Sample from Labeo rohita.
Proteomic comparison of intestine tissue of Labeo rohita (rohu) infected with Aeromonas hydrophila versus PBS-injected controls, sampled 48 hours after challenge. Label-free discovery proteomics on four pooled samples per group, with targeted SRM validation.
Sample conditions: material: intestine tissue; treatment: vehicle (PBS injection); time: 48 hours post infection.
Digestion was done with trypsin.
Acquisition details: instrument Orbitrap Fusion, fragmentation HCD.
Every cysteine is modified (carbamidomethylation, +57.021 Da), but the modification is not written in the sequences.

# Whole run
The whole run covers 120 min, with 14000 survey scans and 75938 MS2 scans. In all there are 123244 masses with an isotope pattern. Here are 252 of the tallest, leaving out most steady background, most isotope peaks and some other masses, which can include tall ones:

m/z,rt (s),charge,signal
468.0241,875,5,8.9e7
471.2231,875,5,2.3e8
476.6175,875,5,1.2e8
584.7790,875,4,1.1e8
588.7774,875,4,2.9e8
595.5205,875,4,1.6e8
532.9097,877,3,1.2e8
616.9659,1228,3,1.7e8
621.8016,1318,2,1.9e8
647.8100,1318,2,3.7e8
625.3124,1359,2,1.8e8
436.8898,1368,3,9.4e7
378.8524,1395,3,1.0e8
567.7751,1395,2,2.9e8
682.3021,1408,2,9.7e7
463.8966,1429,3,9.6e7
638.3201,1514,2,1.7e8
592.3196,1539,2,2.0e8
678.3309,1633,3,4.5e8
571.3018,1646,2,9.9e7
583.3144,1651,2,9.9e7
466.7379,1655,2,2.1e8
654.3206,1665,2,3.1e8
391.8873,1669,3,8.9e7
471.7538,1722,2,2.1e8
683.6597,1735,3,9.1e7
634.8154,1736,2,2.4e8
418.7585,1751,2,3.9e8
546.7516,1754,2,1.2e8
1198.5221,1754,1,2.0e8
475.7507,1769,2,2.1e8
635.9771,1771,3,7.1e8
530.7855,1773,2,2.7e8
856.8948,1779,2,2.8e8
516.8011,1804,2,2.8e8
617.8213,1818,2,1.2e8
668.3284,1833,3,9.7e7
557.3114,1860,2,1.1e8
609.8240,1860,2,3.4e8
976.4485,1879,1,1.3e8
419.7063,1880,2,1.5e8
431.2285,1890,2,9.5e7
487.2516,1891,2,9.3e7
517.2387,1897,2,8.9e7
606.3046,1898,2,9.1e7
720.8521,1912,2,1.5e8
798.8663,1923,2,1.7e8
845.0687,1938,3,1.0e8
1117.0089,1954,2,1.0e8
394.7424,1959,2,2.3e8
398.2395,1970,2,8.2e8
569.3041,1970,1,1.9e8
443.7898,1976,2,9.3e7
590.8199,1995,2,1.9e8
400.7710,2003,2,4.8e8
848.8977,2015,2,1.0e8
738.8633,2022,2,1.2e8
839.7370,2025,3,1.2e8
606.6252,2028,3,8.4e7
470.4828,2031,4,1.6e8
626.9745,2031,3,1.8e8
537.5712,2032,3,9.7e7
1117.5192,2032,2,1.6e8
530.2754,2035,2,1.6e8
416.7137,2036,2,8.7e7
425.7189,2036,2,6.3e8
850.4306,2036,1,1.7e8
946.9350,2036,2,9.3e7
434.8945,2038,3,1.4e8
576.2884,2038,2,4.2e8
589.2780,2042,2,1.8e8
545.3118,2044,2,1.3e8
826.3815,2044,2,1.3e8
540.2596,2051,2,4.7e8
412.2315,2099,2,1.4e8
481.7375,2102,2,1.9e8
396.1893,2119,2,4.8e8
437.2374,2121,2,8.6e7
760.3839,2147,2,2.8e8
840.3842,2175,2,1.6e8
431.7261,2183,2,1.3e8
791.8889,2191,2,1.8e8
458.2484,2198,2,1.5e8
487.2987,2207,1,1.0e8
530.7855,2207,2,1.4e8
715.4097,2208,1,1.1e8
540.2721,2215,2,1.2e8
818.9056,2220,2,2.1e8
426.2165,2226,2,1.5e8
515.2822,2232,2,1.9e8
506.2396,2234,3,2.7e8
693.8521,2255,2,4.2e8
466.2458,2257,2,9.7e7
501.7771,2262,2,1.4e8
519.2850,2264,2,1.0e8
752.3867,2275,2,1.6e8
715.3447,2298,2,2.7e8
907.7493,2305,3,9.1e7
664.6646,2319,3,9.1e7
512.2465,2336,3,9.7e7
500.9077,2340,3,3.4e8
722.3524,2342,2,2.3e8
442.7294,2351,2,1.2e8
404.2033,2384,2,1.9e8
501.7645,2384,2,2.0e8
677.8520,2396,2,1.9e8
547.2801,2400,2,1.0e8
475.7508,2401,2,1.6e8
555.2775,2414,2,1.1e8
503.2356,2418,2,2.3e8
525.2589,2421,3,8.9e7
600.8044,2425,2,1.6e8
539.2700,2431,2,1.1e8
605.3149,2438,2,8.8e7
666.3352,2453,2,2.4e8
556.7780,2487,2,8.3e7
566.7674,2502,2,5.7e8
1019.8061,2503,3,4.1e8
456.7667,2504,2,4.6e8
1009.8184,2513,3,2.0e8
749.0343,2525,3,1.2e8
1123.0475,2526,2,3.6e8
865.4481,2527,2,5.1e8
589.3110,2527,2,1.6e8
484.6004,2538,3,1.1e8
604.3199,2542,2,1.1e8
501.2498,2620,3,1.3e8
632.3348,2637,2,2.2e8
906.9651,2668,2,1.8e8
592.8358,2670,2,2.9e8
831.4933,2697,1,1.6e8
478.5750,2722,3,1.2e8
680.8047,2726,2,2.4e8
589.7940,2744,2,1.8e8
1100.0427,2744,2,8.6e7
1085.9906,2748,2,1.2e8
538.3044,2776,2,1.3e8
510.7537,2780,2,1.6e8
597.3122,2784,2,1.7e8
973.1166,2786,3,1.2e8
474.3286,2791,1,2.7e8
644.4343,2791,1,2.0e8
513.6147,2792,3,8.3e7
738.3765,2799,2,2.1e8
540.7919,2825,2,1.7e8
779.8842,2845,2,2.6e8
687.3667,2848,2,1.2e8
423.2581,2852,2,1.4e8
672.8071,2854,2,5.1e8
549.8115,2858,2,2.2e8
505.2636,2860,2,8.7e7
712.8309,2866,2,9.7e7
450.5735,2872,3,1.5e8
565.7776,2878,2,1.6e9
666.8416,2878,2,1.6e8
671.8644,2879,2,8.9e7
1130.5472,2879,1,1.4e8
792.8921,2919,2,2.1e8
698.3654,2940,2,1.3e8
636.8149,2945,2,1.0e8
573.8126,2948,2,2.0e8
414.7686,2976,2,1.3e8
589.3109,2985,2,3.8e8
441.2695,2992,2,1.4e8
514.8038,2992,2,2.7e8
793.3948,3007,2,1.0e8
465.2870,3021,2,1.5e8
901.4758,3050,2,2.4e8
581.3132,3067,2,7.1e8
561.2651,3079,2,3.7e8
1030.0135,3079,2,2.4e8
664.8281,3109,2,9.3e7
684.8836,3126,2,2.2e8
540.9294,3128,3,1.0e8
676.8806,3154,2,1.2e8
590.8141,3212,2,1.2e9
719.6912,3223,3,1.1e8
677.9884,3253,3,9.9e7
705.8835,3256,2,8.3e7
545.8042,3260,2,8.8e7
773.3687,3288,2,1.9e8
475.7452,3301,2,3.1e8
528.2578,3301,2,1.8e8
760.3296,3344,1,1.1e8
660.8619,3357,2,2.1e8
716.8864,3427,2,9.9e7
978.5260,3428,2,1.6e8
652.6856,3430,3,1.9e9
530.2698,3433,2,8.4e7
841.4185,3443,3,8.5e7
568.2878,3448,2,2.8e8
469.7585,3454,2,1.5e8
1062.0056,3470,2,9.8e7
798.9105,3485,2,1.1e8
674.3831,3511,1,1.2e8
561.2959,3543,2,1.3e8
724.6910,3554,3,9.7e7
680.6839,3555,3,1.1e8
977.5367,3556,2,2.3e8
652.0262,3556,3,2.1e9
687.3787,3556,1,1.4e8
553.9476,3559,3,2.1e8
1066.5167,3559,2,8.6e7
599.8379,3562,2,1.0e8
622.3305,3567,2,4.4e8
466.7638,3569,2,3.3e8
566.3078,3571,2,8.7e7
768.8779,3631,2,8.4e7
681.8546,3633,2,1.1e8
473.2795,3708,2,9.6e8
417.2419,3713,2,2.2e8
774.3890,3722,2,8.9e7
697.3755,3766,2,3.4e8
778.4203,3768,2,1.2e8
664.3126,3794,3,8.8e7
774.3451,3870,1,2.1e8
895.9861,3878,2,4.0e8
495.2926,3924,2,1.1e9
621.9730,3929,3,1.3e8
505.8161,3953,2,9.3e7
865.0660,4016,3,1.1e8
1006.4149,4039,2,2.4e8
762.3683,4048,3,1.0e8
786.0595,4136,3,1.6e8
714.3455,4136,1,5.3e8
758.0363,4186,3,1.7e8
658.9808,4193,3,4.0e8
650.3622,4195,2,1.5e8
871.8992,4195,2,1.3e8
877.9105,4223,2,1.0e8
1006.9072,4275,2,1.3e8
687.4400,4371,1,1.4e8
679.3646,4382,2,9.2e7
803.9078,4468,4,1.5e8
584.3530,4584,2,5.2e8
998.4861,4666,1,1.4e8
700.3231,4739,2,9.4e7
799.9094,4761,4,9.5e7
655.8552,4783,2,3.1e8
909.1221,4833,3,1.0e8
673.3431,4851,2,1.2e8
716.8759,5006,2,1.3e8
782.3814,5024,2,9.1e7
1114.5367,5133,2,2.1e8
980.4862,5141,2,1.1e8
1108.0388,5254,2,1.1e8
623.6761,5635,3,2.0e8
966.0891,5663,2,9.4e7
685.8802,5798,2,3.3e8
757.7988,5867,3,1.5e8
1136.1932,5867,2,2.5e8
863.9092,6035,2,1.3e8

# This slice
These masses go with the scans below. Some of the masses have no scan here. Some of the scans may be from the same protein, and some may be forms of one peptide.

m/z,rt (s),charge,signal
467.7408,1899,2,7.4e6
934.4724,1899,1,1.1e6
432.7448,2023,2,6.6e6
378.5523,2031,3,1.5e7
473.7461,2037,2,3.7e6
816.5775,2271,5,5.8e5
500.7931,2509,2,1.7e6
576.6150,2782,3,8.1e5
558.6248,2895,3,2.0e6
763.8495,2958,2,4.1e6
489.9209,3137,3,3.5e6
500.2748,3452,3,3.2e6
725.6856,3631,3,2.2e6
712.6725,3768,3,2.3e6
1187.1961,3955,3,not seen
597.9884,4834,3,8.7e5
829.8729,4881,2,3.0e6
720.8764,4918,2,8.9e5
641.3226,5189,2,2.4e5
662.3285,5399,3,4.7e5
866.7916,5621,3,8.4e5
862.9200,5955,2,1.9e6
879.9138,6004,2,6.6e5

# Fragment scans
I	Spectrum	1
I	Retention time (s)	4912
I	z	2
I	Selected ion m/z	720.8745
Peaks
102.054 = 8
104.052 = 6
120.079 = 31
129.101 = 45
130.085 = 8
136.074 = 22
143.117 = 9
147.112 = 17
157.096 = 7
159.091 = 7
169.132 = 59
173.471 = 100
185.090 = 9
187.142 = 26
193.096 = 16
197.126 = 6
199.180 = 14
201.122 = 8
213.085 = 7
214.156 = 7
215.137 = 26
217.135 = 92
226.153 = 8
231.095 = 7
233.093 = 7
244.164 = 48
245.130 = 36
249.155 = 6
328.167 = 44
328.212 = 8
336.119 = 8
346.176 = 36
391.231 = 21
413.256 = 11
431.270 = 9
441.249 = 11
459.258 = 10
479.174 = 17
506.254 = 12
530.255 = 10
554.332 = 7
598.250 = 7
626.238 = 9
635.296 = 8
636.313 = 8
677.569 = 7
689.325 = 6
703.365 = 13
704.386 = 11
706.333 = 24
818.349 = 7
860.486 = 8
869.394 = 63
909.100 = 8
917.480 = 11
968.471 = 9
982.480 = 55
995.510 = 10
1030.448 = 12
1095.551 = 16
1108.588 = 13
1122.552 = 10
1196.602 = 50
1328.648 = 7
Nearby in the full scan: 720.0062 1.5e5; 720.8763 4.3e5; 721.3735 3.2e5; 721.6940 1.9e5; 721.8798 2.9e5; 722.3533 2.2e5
Candidate: IMTLIYAEDFPK [almost certain, 99%]
Fragment matches: 102.054 is imm E, 104.052 is imm M, 120.079 is imm F, 129.101 is y1-H2O, 130.085 is y1-NH3, 136.074 is imm Y, 147.112 is y1, 187.142 is int(TL-CO), 197.126 is int(TL-H2O), 215.137 is int(TL), 217.135 is a2, 226.153 is y2-H2O, 233.093 is int(MT), 244.164 is y2, 245.130 is b2, 328.167 is b3-H2O, 346.176 is b3, 391.231 is y3, 441.249 is b4-H2O, 459.258 is b4, 479.174 is int(YAED), 506.254 is y4, 554.332 is b5-H2O, 635.296 is y5, 706.333 is y6, 869.394 is y7, 917.480 is b8-H2O, 982.480 is y8, 1095.551 is y9, 1196.602 is y10

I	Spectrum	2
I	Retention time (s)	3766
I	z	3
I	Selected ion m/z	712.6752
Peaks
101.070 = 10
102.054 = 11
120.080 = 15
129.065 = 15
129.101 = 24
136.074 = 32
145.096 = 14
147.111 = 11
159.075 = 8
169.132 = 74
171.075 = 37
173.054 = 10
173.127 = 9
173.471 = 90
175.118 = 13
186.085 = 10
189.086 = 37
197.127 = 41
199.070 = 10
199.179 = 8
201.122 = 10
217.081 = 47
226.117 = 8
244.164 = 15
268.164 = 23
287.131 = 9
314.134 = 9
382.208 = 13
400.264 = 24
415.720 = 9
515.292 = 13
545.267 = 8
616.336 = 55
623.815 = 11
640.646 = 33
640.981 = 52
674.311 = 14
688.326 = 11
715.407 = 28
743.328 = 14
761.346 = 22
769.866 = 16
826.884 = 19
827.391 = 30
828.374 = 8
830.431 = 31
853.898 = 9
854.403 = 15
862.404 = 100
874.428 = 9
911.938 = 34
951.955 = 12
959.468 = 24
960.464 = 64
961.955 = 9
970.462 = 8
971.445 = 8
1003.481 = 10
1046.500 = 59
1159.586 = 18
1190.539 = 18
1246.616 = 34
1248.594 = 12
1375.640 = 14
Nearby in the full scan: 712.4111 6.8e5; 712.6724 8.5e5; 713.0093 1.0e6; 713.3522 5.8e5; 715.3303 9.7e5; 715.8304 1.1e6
Candidate: TDPVANYESLSEDVTDRPK [almost certain, 99%]
Fragment matches: 102.054 is imm E, 129.101 is y1-H2O, 136.074 is imm Y, 147.111 is y1, 169.132 is int(PV-CO), 173.127 is int(SL-CO), 186.085 is int(AN), 189.086 is a2, 197.127 is int(PV), 199.070 is b2-H2O, 201.122 is int(SL), 217.081 is b2, 244.164 is y2, 268.164 is int(PVA), 314.134 is b3, 382.208 is int(PVAN), 400.264 is y3, 415.720 is y7++, 515.292 is y4, 545.267 is int(PVANY), 616.336 is y5, 623.815 is y11++, 640.646 is y17+++, 640.981 is y17+++ 13C, 674.311 is int(PVANYE), 688.326 is y12++, 715.407 is y6, 743.328 is b7-H2O, 761.346 is b7, 769.866 is y13++, 826.884 is y14++, 827.391 is y14++ 13C, 830.431 is y7, 853.898 is y15-NH3++, 854.403 is y15-NH3++ 13C, 862.404 is y15++, 911.938 is y16++, 951.955 is y17-NH3++, 959.468 is y8, 960.464 is y17++, 1046.500 is y9, 1159.586 is y10, 1246.616 is y11

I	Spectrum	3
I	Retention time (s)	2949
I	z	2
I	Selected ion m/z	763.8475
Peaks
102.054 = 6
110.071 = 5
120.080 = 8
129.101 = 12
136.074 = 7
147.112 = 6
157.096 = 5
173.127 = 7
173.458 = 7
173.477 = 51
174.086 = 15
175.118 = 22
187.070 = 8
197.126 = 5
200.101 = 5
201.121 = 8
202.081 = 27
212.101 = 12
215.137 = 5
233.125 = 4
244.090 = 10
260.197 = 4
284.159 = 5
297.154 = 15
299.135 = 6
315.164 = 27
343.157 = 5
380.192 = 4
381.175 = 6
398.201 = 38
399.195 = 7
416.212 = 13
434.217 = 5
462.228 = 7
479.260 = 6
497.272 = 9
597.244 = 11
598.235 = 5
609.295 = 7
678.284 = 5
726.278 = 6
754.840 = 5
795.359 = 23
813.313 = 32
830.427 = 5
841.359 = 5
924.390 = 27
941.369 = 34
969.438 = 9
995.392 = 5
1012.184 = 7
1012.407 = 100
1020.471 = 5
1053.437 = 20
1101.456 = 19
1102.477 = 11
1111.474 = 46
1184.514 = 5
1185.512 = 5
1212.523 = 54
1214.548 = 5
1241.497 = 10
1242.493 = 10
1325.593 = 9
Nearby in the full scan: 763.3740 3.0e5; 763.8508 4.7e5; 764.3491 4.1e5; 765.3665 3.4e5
Candidate: NSLTVAQSECFDR [almost certain, 99%]
Fragment matches: 102.054 is imm E, 120.080 is imm F, 173.127 is int(SL-CO), 174.086 is a2, 175.118 is y1, 197.126 is int(LT-H2O), 200.101 is int(AQ), 201.121 is int(SL), 202.081 is b2, 215.137 is int(LT), 297.154 is b3-H2O, 315.164 is b3, 398.201 is b4-H2O, 416.212 is b4, 497.272 is b5-H2O, 597.244 is y4, 726.278 is y5, 754.840 is precursor-H2O++, 813.313 is y6, 941.369 is y7, 1012.407 is y8, 1111.474 is y9, 1212.523 is y10

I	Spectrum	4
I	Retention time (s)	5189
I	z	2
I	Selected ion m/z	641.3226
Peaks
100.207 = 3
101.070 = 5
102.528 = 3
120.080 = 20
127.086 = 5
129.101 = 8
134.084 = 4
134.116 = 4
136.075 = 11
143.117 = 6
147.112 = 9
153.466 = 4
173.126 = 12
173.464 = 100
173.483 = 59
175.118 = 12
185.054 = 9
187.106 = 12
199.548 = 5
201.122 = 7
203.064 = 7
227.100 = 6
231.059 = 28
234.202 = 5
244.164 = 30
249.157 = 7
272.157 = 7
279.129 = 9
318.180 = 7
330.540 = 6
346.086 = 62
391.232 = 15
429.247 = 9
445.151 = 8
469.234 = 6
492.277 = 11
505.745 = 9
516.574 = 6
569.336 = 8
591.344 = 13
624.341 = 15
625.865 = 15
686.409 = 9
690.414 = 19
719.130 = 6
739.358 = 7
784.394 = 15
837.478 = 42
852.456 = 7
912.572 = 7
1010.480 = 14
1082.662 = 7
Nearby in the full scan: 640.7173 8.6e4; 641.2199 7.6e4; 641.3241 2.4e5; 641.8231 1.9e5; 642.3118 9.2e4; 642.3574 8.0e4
Candidate: DDDVFVVTFPK [almost certain, 99%]
Fragment matches: 120.080 is imm F, 129.101 is y1-H2O, 147.112 is y1, 203.064 is a2, 231.059 is b2, 244.164 is y2, 346.086 is b3, 391.232 is y3, 445.151 is b4, 492.277 is y4, 591.344 is y5, 690.414 is y6, 837.478 is y7

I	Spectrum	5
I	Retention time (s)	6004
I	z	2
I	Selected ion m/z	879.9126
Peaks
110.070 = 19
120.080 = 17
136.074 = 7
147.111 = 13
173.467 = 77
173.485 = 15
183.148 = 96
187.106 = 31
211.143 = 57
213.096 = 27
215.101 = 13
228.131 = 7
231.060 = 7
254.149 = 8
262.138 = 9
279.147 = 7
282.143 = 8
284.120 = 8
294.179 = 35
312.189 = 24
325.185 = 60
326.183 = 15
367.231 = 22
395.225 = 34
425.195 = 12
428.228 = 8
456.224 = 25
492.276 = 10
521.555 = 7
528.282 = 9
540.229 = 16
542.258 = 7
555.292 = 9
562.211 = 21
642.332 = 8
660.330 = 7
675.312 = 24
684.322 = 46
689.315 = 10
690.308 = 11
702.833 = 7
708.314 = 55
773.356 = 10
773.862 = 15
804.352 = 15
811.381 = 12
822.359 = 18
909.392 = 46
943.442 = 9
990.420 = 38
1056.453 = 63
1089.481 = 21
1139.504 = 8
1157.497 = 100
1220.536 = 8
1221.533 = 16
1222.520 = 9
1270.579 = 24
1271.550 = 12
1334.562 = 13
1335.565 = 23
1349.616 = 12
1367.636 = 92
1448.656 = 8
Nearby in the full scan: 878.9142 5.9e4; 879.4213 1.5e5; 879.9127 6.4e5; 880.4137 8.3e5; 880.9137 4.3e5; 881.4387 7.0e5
Candidate: DVPLNMVWDFSELHG [almost certain, 99%]
Fragment matches: 110.070 is imm H, 120.080 is imm F, 187.106 is a2, 213.096 is y2, 215.101 is b2, 326.183 is y3, 542.258 is y5, 689.315 is y6, 804.352 is y7, 990.420 is y8, 1089.481 is y9, 1220.536 is y10, 1334.562 is y11

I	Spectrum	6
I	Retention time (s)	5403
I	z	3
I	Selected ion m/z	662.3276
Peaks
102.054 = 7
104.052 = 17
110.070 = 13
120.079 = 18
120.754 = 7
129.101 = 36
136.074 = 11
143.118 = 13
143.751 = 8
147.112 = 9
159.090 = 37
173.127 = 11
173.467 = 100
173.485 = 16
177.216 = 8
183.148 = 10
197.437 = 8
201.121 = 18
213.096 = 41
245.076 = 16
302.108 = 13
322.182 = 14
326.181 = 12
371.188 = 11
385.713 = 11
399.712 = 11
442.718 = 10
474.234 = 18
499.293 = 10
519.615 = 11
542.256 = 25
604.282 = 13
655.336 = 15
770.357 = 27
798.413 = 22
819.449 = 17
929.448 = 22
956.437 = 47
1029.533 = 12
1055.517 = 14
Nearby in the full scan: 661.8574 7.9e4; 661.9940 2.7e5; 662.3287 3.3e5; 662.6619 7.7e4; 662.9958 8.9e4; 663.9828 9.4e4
Candidate: MKDVPLNMVWDISELHG as its M+1 isotope [almost certain, 99%]
Fragment matches: 102.054 is imm E, 104.052 is imm M, 110.070 is imm H, 159.090 is imm W, 173.127 is int(IS-CO), 201.121 is int(IS), 213.096 is y2, 326.181 is y3, 399.712 is b7++, 474.234 is b4, 542.256 is y5, 655.336 is y6, 770.357 is y7, 798.413 is b7, 929.448 is b8, 956.437 is y8, 1055.517 is y9

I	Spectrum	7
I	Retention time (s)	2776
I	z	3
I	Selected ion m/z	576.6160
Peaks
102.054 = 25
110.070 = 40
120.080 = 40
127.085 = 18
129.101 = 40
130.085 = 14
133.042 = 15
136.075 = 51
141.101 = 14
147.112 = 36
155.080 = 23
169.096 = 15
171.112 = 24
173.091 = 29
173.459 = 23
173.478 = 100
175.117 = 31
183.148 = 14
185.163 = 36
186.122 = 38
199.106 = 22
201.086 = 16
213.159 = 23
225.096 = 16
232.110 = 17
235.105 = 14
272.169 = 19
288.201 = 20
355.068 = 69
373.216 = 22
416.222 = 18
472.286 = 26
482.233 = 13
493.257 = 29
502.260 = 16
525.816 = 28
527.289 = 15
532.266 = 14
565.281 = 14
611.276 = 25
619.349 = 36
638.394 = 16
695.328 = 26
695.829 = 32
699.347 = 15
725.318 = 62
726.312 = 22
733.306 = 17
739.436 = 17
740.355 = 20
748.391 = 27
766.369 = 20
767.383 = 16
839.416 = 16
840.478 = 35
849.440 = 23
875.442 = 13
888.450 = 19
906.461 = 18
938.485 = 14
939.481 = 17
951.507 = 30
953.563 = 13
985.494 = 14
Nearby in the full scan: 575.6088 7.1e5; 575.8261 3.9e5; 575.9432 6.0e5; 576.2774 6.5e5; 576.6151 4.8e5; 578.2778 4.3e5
Candidate: HSSIGENPGTEFVTPR [almost certain, 99%]
Fragment matches: 102.054 is imm E, 110.070 is imm H, 120.080 is imm F, 175.117 is y1, 225.096 is b2, 272.169 is y2, 373.216 is y3, 416.222 is y7-H2O++, 472.286 is y4, 482.233 is b5, 493.257 is y9-H2O++, 502.260 is y9++, 611.276 is b6, 619.349 is y5, 725.318 is b7, 748.391 is y6, 849.440 is y7, 888.450 is y8-H2O, 906.461 is y8, 985.494 is y9-H2O

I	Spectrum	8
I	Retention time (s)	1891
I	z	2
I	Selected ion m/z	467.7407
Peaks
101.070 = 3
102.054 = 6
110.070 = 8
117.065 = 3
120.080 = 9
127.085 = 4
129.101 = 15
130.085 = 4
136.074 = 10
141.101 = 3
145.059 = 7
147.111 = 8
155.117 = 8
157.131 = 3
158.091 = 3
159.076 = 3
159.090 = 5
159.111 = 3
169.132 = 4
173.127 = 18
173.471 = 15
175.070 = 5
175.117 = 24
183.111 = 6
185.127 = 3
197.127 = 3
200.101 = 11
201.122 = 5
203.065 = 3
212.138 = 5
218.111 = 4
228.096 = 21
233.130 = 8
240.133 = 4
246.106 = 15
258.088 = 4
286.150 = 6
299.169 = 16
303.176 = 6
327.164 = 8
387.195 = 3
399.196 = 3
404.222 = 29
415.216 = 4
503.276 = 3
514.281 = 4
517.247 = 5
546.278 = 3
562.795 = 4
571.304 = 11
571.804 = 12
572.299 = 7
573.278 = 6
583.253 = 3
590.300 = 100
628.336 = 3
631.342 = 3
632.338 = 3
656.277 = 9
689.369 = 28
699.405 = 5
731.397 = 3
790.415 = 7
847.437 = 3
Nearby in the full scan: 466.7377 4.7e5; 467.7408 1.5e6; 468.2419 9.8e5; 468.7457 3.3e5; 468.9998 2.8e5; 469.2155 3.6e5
Candidate: SGTVWTQR [almost certain, 99%]
Fragment matches: 101.070 is imm Q, 117.065 is a2, 145.059 is b2, 158.091 is y1-NH3, 159.076 is int(GT), 159.090 is imm W, 173.127 is int(TV-CO), 175.117 is y1, 183.111 is int(TV-H2O), 201.122 is int(TV), 218.111 is a3, 228.096 is b3-H2O, 246.106 is b3, 286.150 is y2-NH3, 303.176 is y2, 327.164 is b4-H2O, 387.195 is y3-NH3, 404.222 is y3, 415.216 is y7-H2O++, 573.278 is y4-NH3, 590.300 is y4, 689.369 is y5, 790.415 is y6, 847.437 is y7

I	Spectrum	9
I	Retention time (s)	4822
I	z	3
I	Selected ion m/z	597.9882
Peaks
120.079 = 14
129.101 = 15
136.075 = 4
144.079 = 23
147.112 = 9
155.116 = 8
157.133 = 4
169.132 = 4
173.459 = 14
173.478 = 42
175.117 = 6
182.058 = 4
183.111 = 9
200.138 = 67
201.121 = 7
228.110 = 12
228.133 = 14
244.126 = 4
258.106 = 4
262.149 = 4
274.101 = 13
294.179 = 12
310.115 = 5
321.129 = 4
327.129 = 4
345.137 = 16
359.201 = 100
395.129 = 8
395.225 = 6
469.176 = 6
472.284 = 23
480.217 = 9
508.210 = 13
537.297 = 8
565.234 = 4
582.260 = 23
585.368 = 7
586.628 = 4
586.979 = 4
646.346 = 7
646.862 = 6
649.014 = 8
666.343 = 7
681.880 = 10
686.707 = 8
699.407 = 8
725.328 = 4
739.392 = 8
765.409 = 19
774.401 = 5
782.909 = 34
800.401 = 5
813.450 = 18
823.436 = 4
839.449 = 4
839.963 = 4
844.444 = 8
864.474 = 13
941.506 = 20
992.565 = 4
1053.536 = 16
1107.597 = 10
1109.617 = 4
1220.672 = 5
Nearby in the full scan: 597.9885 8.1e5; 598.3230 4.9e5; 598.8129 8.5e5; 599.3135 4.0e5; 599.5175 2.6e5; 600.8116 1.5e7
Candidate: NLSDAAIDKVVEAATFK [almost certain, 99%]
Fragment matches: 120.079 is imm F, 129.101 is y1-H2O, 147.112 is y1, 200.138 is a2, 228.133 is b2, 244.126 is int(AAT), 258.106 is int(DAA), 274.101 is int(SDA), 294.179 is y2, 345.137 is int(SDAA), 395.225 is y3, 537.297 is y5, 666.343 is y6, 681.880 is y13++, 739.392 is y14++, 765.409 is y7, 774.401 is y15-NH3++, 782.909 is y15++, 839.449 is y16++, 864.474 is y8, 992.565 is y9, 1107.597 is y10, 1220.672 is y11

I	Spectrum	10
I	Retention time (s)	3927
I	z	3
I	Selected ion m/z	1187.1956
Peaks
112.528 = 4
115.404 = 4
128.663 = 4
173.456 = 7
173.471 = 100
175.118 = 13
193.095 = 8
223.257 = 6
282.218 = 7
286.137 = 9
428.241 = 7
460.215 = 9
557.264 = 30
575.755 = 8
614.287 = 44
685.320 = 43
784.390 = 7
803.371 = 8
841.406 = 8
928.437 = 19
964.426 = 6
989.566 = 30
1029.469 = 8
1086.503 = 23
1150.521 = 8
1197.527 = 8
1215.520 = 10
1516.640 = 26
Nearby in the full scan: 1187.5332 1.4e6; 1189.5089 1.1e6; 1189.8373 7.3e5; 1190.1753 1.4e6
Candidate: no confident match

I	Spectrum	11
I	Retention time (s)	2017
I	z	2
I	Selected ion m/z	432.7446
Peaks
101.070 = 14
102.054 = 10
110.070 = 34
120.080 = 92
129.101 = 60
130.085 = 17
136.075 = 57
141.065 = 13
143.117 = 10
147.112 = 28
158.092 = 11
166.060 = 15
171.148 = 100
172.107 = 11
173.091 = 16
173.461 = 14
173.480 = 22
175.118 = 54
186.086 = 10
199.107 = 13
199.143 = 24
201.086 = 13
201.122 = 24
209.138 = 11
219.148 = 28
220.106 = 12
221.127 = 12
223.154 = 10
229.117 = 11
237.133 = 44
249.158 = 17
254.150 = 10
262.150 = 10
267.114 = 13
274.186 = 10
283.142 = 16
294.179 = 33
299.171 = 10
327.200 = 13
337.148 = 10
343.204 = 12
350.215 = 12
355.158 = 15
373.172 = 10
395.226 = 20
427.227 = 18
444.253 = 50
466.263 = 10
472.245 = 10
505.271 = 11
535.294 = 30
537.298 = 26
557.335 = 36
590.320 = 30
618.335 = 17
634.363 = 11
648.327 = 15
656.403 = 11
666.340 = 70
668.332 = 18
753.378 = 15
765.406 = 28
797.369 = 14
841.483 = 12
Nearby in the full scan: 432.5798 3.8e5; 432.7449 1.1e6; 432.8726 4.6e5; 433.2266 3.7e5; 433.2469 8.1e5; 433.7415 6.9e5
Against scan 9, the neutral mass is about 927.47 Da lighter. Shared peaks include scan 9's y1, y2, y3, y5, y6 and y7.
Candidate: VVEAATFK [almost certain, 99%]
Fragment matches: 102.054 is imm E, 120.080 is imm F, 129.101 is y1-H2O, 130.085 is y1-NH3, 147.112 is y1, 171.148 is a2, 199.143 is b2, 294.179 is y2, 373.172 is int(EAAT), 395.226 is y3, 466.263 is y4, 537.298 is y5, 648.327 is y6-H2O, 666.340 is y6, 765.406 is y7

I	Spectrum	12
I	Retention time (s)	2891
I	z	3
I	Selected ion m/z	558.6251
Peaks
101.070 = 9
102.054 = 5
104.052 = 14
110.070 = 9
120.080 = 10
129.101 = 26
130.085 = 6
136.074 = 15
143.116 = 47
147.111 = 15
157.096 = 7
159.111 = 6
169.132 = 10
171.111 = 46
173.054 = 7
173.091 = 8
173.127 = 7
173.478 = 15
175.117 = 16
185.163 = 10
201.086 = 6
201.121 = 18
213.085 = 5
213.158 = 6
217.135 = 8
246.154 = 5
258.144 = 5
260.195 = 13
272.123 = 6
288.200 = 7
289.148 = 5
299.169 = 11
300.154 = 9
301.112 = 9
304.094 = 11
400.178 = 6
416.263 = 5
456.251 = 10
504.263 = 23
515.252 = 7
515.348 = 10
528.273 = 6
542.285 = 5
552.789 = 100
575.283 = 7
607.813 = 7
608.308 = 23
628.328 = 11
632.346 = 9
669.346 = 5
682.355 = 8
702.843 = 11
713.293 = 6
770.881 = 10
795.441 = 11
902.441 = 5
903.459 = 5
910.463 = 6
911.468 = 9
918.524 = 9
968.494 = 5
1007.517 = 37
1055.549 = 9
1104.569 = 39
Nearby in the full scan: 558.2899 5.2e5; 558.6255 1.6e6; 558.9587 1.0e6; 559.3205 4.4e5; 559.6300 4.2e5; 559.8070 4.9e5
Candidate: VAVGDQPPDIEHQIR [almost certain, 99%]
Fragment matches: 101.070 is imm Q, 102.054 is imm E, 110.070 is imm H, 129.101 is int(VG-CO), 143.116 is a2, 157.096 is int(VG), 171.111 is b2, 173.054 is int(GD), 175.117 is y1, 213.085 is int(PD), 272.123 is int(VGD), 288.200 is y2, 301.112 is int(GDQ), 400.178 is int(VGDQ), 504.263 is y8++, 552.789 is y9++, 607.813 is y10-H2O++, 608.308 is y10-NH3++, 682.355 is y5, 702.843 is y12++, 795.441 is y6, 910.463 is y7, 1007.517 is y8, 1104.569 is y9

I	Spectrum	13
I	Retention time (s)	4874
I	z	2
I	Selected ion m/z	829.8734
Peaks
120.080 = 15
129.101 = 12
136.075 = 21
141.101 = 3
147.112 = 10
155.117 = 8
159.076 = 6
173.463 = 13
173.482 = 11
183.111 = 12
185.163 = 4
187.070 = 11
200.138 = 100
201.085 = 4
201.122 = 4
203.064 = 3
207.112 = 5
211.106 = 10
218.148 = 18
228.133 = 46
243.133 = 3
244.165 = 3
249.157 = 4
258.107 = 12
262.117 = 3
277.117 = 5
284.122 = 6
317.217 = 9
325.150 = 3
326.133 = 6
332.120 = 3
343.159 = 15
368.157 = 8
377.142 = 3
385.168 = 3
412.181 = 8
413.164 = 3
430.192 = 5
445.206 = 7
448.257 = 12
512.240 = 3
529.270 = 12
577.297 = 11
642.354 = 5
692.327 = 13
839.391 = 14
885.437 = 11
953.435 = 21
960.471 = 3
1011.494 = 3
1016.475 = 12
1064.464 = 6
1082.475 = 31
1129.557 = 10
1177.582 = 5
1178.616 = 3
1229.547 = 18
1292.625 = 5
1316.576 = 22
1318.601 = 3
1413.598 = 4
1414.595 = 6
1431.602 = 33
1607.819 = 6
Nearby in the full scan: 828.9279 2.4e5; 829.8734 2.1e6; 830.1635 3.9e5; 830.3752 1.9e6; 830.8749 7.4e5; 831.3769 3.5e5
Candidate: NLDSFENFDEMVAK [almost certain, 99%]
Fragment matches: 120.080 is imm F, 129.101 is y1-H2O, 147.112 is y1, 200.138 is a2, 201.122 is y2-NH3, 203.064 is int(DS), 211.106 is b2-NH3, 218.148 is y2, 228.133 is b2, 262.117 is int(NF), 277.117 is int(FE), 317.217 is y3, 325.150 is b3-H2O, 326.133 is b3-NH3, 343.159 is b3, 377.142 is int(NFD), 412.181 is b4-H2O, 413.164 is b4-NH3, 430.192 is b4, 448.257 is y4, 577.297 is y5, 692.327 is y6, 839.391 is y7, 953.435 is y8, 1064.464 is y9-H2O, 1082.475 is y9, 1229.547 is y10, 1316.576 is y11, 1413.598 is y12-H2O, 1414.595 is y12-H2O 13C, 1431.602 is y12

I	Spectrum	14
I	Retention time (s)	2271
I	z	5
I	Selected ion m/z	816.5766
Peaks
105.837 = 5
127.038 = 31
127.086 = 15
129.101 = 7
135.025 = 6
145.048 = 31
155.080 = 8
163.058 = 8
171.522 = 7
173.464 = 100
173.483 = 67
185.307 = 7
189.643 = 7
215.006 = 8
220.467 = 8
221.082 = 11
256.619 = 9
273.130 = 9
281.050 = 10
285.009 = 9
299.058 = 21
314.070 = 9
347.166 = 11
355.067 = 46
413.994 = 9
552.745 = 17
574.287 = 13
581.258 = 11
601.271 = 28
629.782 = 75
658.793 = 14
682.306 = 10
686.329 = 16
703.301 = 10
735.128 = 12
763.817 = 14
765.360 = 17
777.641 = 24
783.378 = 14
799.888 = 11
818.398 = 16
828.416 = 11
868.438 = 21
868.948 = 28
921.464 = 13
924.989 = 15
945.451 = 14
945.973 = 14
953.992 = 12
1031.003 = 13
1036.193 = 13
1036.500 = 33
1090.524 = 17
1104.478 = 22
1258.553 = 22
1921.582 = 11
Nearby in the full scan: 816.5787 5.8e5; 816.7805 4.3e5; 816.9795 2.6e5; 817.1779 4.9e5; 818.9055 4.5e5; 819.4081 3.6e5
Candidate: not identified

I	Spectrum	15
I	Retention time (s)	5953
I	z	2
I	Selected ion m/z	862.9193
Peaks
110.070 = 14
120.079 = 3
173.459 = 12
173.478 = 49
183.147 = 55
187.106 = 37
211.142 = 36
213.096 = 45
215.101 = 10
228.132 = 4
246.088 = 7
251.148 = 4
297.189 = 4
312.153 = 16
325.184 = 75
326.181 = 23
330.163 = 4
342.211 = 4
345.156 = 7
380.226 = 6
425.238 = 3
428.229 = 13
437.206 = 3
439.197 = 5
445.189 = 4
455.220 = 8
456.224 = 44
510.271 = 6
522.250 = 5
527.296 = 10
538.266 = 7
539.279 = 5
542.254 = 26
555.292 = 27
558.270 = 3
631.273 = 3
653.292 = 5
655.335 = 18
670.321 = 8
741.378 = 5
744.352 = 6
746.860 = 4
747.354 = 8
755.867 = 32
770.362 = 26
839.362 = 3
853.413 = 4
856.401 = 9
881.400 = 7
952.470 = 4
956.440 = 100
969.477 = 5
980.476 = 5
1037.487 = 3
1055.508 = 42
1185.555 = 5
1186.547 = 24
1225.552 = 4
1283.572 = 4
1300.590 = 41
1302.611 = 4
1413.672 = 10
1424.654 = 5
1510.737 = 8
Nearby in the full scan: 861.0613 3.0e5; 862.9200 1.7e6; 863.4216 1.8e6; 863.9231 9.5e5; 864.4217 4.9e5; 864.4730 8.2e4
Candidate: DVPLNMVWDISELHG [almost certain, 99%]
Fragment matches: 110.070 is imm H, 183.147 is int(PL-CO), 187.106 is a2, 211.142 is int(PL), 213.096 is y2, 215.101 is b2, 228.132 is int(LN), 246.088 is int(NM), 251.148 is int(LH), 312.153 is b3, 325.184 is int(PLN), 326.181 is y3, 330.163 is int(ISE), 345.156 is int(NMV), 425.238 is b4, 437.206 is y4-H2O, 445.189 is int(DISE), 455.220 is y4, 456.224 is int(PLNM), 522.250 is b5-NH3, 539.279 is b5, 542.254 is y5, 555.292 is int(PLNMV), 653.292 is b6-NH3, 655.335 is y6, 670.321 is b6, 746.860 is y13-H2O++, 747.354 is y13-NH3++, 755.867 is y13++, 770.362 is y7, 956.440 is y8, 1055.508 is y9, 1186.547 is y10, 1283.572 is y11-NH3, 1300.590 is y11, 1413.672 is y12, 1510.737 is y13

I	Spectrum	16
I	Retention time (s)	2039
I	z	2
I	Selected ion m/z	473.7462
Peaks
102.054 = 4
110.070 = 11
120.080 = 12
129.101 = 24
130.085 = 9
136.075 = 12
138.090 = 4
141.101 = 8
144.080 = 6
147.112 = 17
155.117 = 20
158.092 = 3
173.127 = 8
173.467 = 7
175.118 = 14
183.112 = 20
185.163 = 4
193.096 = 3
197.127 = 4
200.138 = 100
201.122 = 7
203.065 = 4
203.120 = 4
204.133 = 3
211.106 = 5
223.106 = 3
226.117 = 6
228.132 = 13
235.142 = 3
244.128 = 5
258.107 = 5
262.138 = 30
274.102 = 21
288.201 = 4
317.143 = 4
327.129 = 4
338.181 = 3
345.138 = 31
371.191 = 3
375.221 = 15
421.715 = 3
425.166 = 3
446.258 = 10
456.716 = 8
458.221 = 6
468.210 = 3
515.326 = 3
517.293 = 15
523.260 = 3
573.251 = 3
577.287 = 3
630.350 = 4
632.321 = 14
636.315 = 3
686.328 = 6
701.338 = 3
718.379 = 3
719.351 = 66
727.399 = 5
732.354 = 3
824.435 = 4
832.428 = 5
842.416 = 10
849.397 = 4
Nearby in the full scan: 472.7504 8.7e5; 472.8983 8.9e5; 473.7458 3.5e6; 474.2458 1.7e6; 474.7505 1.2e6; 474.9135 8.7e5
Compared with scan 9, the neutral mass is about 845.46 Da lighter. Recurring here: that scan's b2 and y1. Moved by the same mass: scan 9's y10 to 262.138 (y2 here).
Candidate: NLSDAAIDK [almost certain, 99%]
Fragment matches: 129.101 is y1-H2O, 130.085 is y1-NH3, 147.112 is y1, 173.127 is int(LS-CO), 183.112 is int(LS-H2O), 200.138 is a2, 201.122 is int(LS), 203.065 is int(SD), 211.106 is b2-NH3, 228.132 is b2, 244.128 is y2-H2O, 258.107 is int(DAA), 262.138 is y2, 274.102 is int(SDA), 345.138 is int(SDAA), 371.191 is int(DAAI), 375.221 is y3, 446.258 is y4, 517.293 is y5, 632.321 is y6, 701.338 is y7-H2O, 719.351 is y7, 832.428 is y8

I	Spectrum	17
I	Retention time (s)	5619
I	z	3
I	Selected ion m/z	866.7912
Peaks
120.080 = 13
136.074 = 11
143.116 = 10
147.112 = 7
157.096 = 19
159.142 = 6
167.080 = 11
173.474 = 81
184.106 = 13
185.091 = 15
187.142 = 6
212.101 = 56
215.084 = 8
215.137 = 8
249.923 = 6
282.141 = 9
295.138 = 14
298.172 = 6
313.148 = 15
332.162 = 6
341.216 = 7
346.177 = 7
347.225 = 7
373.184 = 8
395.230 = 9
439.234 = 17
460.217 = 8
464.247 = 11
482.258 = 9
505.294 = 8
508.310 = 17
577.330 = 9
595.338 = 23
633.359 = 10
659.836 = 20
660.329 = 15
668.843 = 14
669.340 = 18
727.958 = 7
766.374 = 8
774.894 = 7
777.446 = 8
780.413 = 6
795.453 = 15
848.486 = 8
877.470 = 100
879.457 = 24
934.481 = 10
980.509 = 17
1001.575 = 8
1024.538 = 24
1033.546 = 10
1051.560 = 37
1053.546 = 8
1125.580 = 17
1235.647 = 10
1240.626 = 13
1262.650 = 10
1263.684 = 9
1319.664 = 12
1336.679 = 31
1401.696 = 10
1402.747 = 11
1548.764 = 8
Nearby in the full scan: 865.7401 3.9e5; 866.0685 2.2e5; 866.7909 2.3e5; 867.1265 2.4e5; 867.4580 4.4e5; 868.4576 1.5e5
Candidate: SPPSLISLAGGAPNPNTFPFQSASIK [almost certain, 99%]
Fragment matches: 120.080 is imm F, 147.112 is y1, 157.096 is a2, 167.080 is b2-H2O, 184.106 is int(PN-CO), 185.091 is b2, 212.101 is int(PN), 282.141 is b3, 295.138 is int(PNT-H2O), 298.172 is int(PSL), 313.148 is int(PNT), 347.225 is y3, 373.184 is int(PFQ), 439.234 is y8++, 460.217 is int(PNTF), 464.247 is b5-H2O, 482.258 is b5, 505.294 is y5, 508.310 is int(PPSLI), 577.330 is b6-H2O, 595.338 is b6, 633.359 is y6, 659.836 is y12-H2O++, 660.329 is y12-NH3++, 668.843 is y12++, 669.340 is y12++ 13C, 777.446 is b8-H2O, 780.413 is y7, 795.453 is b8, 848.486 is b9-H2O, 877.470 is y8, 1024.538 is y9, 1033.546 is b12-H2O, 1051.560 is b12, 1125.580 is y10, 1262.650 is b14, 1319.664 is y12-NH3, 1336.679 is y12

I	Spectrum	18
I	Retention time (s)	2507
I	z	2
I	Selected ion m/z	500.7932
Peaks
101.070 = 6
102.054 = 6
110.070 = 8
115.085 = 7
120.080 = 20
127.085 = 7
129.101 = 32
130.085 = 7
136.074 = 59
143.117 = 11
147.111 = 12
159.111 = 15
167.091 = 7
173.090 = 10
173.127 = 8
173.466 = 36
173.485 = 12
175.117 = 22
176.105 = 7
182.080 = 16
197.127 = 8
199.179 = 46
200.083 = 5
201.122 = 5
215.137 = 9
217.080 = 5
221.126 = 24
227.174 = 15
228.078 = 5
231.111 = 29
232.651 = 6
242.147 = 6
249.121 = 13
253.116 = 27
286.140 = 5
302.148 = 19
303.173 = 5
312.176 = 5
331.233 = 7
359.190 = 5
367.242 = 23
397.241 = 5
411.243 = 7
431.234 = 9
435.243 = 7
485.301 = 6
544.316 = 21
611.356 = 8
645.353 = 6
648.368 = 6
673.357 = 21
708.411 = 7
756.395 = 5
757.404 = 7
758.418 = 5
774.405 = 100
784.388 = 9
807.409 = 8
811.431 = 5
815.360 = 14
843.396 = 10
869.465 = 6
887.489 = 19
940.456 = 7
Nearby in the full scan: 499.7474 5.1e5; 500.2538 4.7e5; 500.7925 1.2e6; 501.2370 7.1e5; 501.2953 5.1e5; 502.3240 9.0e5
Candidate: ILTELQQR [almost certain, 99%]
Fragment matches: 101.070 is imm Q, 102.054 is imm E, 175.117 is y1, 199.179 is a2, 227.174 is b2, 303.173 is y2, 431.234 is y3, 435.243 is y7-H2O++, 544.316 is y4, 673.357 is y5, 756.395 is y6-H2O, 774.405 is y6, 887.489 is y7

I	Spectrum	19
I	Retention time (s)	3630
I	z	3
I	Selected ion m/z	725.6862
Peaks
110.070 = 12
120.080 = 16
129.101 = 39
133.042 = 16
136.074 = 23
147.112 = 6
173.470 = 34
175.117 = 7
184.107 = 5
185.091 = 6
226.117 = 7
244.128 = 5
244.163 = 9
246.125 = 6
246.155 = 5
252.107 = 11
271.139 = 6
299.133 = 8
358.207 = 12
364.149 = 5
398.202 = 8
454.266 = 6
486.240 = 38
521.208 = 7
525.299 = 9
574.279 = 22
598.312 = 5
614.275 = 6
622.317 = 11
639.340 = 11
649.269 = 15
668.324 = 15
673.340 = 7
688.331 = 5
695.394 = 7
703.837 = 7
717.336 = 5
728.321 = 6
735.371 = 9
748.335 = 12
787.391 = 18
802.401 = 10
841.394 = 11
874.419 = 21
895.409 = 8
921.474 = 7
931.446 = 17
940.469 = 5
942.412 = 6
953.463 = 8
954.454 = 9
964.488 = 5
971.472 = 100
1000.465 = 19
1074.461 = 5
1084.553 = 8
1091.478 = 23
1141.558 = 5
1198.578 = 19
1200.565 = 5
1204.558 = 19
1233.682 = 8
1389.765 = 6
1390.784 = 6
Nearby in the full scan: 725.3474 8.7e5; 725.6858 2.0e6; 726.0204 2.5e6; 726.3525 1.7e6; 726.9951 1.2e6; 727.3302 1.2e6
Candidate: KDPLANYECLPSNVTDNPK [almost certain, 99%]
Fragment matches: 129.101 is y1-H2O, 133.042 is imm C(cam), 136.074 is imm Y, 147.112 is y1, 185.091 is int(PS), 226.117 is b2-H2O, 244.128 is b2, 244.163 is y2, 299.133 is int(PSN), 358.207 is y3, 398.202 is int(PSNV), 454.266 is b4, 486.240 is y9++, 525.299 is b5, 574.279 is y5, 614.275 is int(PSNVTD), 622.317 is b6-NH3, 639.340 is b6, 673.340 is y6, 787.391 is y7, 802.401 is b7, 874.419 is y8, 931.446 is b8, 953.463 is y9-H2O, 954.454 is y9-NH3, 971.472 is y9, 1084.553 is y10, 1091.478 is b9, 1204.558 is b10

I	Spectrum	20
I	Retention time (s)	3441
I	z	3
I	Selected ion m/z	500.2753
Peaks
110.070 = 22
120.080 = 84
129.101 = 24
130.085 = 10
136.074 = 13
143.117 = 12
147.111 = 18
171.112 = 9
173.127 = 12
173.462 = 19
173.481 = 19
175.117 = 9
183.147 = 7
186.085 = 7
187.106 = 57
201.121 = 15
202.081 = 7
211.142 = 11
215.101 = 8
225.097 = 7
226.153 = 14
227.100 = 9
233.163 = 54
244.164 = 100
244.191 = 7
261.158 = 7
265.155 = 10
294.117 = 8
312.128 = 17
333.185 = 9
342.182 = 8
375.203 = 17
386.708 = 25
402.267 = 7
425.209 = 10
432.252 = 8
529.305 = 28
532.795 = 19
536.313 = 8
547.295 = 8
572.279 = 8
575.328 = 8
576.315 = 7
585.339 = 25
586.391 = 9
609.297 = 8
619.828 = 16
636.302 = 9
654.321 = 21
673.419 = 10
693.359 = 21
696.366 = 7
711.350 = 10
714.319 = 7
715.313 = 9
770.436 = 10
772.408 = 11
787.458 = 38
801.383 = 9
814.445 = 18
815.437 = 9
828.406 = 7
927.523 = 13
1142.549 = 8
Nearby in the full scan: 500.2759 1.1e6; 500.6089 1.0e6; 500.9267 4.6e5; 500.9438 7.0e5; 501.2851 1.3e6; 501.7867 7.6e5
Candidate: LFSSHLTQPLMPK [almost certain, 99%]
Fragment matches: 110.070 is imm H, 120.080 is imm F, 129.101 is y1-H2O, 130.085 is y1-NH3, 147.111 is y1, 183.147 is int(PL-CO), 211.142 is int(PL), 225.097 is int(SH), 226.153 is y2-H2O, 233.163 is a2, 244.164 is y2, 261.158 is b2, 294.117 is int(SSH-H2O), 312.128 is int(SSH), 342.182 is int(PLM), 375.203 is y3, 425.209 is int(SSHL), 532.795 is y9++, 572.279 is b5, 576.315 is y10++, 585.339 is y5, 619.828 is y11++, 693.359 is y12++, 696.366 is y6-NH3, 814.445 is y7, 927.523 is y8

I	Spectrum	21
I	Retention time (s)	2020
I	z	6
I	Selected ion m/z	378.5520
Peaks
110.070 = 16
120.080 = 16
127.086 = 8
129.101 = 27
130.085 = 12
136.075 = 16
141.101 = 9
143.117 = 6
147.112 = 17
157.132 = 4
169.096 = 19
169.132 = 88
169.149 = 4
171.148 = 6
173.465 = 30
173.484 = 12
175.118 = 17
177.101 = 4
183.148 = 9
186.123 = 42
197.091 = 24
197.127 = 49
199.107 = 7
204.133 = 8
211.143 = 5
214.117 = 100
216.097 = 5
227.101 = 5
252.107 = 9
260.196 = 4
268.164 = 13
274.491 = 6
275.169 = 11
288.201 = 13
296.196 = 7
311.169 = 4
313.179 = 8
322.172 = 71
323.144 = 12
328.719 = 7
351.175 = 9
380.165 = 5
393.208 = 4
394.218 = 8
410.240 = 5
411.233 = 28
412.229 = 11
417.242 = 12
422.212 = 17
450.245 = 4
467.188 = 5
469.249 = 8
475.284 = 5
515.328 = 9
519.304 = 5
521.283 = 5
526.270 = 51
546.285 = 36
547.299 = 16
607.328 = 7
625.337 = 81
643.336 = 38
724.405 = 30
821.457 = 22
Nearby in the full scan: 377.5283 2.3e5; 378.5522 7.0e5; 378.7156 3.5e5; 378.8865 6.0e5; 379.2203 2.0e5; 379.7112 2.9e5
Candidate: not identified

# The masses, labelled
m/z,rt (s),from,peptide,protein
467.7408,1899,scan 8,SGTVWTQR,Amine sulfotransferase (A0ABQ8LIF9)
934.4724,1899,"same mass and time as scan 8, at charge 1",SGTVWTQR,Amine sulfotransferase (A0ABQ8LIF9)
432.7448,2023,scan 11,VVEAATFK,Amine sulfotransferase (A0ABQ8LIF9)
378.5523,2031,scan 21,unknown,-
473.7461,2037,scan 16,NLSDAAIDK,Amine sulfotransferase (A0ABQ8LIF9)
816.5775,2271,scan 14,unknown,-
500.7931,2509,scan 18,ILTELQQR,"Kynurenine/alpha-aminoadipate aminotransferase, mitochondrial (A0ABQ8MJG3)"
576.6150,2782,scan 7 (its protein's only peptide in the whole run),HSSIGENPGTEFVTPR,Lipopolysaccharide-responsive and beige-like anchor isoform X1 (A0A498N1C2) (rests on one peptide)
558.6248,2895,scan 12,VAVGDQPPDIEHQIR,dynamin GTPase (A0ABQ8MT46)
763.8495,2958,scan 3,NSLTVAQSECFDR,Amine sulfotransferase (A0ABQ8LIF9)
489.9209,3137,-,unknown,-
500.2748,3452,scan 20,LFSSHLTQPLMPK,Amine sulfotransferase (A0ABQ8LIF9)
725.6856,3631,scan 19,KDPLANYECLPSNVTDNPK,Amine sulfotransferase (A0ABQ8LIF9)
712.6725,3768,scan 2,TDPVANYESLSEDVTDRPK,Amine sulfotransferase (A0ABQ8LIF9)
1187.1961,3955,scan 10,unknown,-
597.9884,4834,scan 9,NLSDAAIDKVVEAATFK,Amine sulfotransferase (A0ABQ8LIF9)
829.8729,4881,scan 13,NLDSFENFDEMVAK,Amine sulfotransferase (A0ABQ8LIF9)
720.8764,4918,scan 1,IMTLIYAEDFPK,Amine sulfotransferase (A0ABQ8LIF9)
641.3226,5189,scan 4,DDDVFVVTFPK,Amine sulfotransferase (A0ABQ8LIF9)
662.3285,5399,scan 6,MKDVPLNMVWDISELHG as its M+1 isotope,a variant or close relative of Amine sulfotransferase (A0ABQ8LIF9)
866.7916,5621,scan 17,SPPSLISLAGGAPNPNTFPFQSASIK,"Kynurenine/alpha-aminoadipate aminotransferase, mitochondrial (A0ABQ8MJG3)"
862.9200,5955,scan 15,DVPLNMVWDISELHG,a variant or close relative of Amine sulfotransferase (A0ABQ8LIF9)
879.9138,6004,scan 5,DVPLNMVWDFSELHG,Amine sulfotransferase (A0ABQ8LIF9)

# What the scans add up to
- Scans 1, 2, 3, 4, 5, 6, 8, 9, 11, 13, 15, 16, 19 and 20: 14 peptides of Amine sulfotransferase (H4Q32_000463, A0ABQ8LIF9) or of its close relatives.
- Scans 17 and 18: 2 peptides of Kynurenine/alpha-aminoadipate aminotransferase, mitochondrial (H4Q32_002018, A0ABQ8MJG3). These scans cover residues 21-54 of its 425 residues.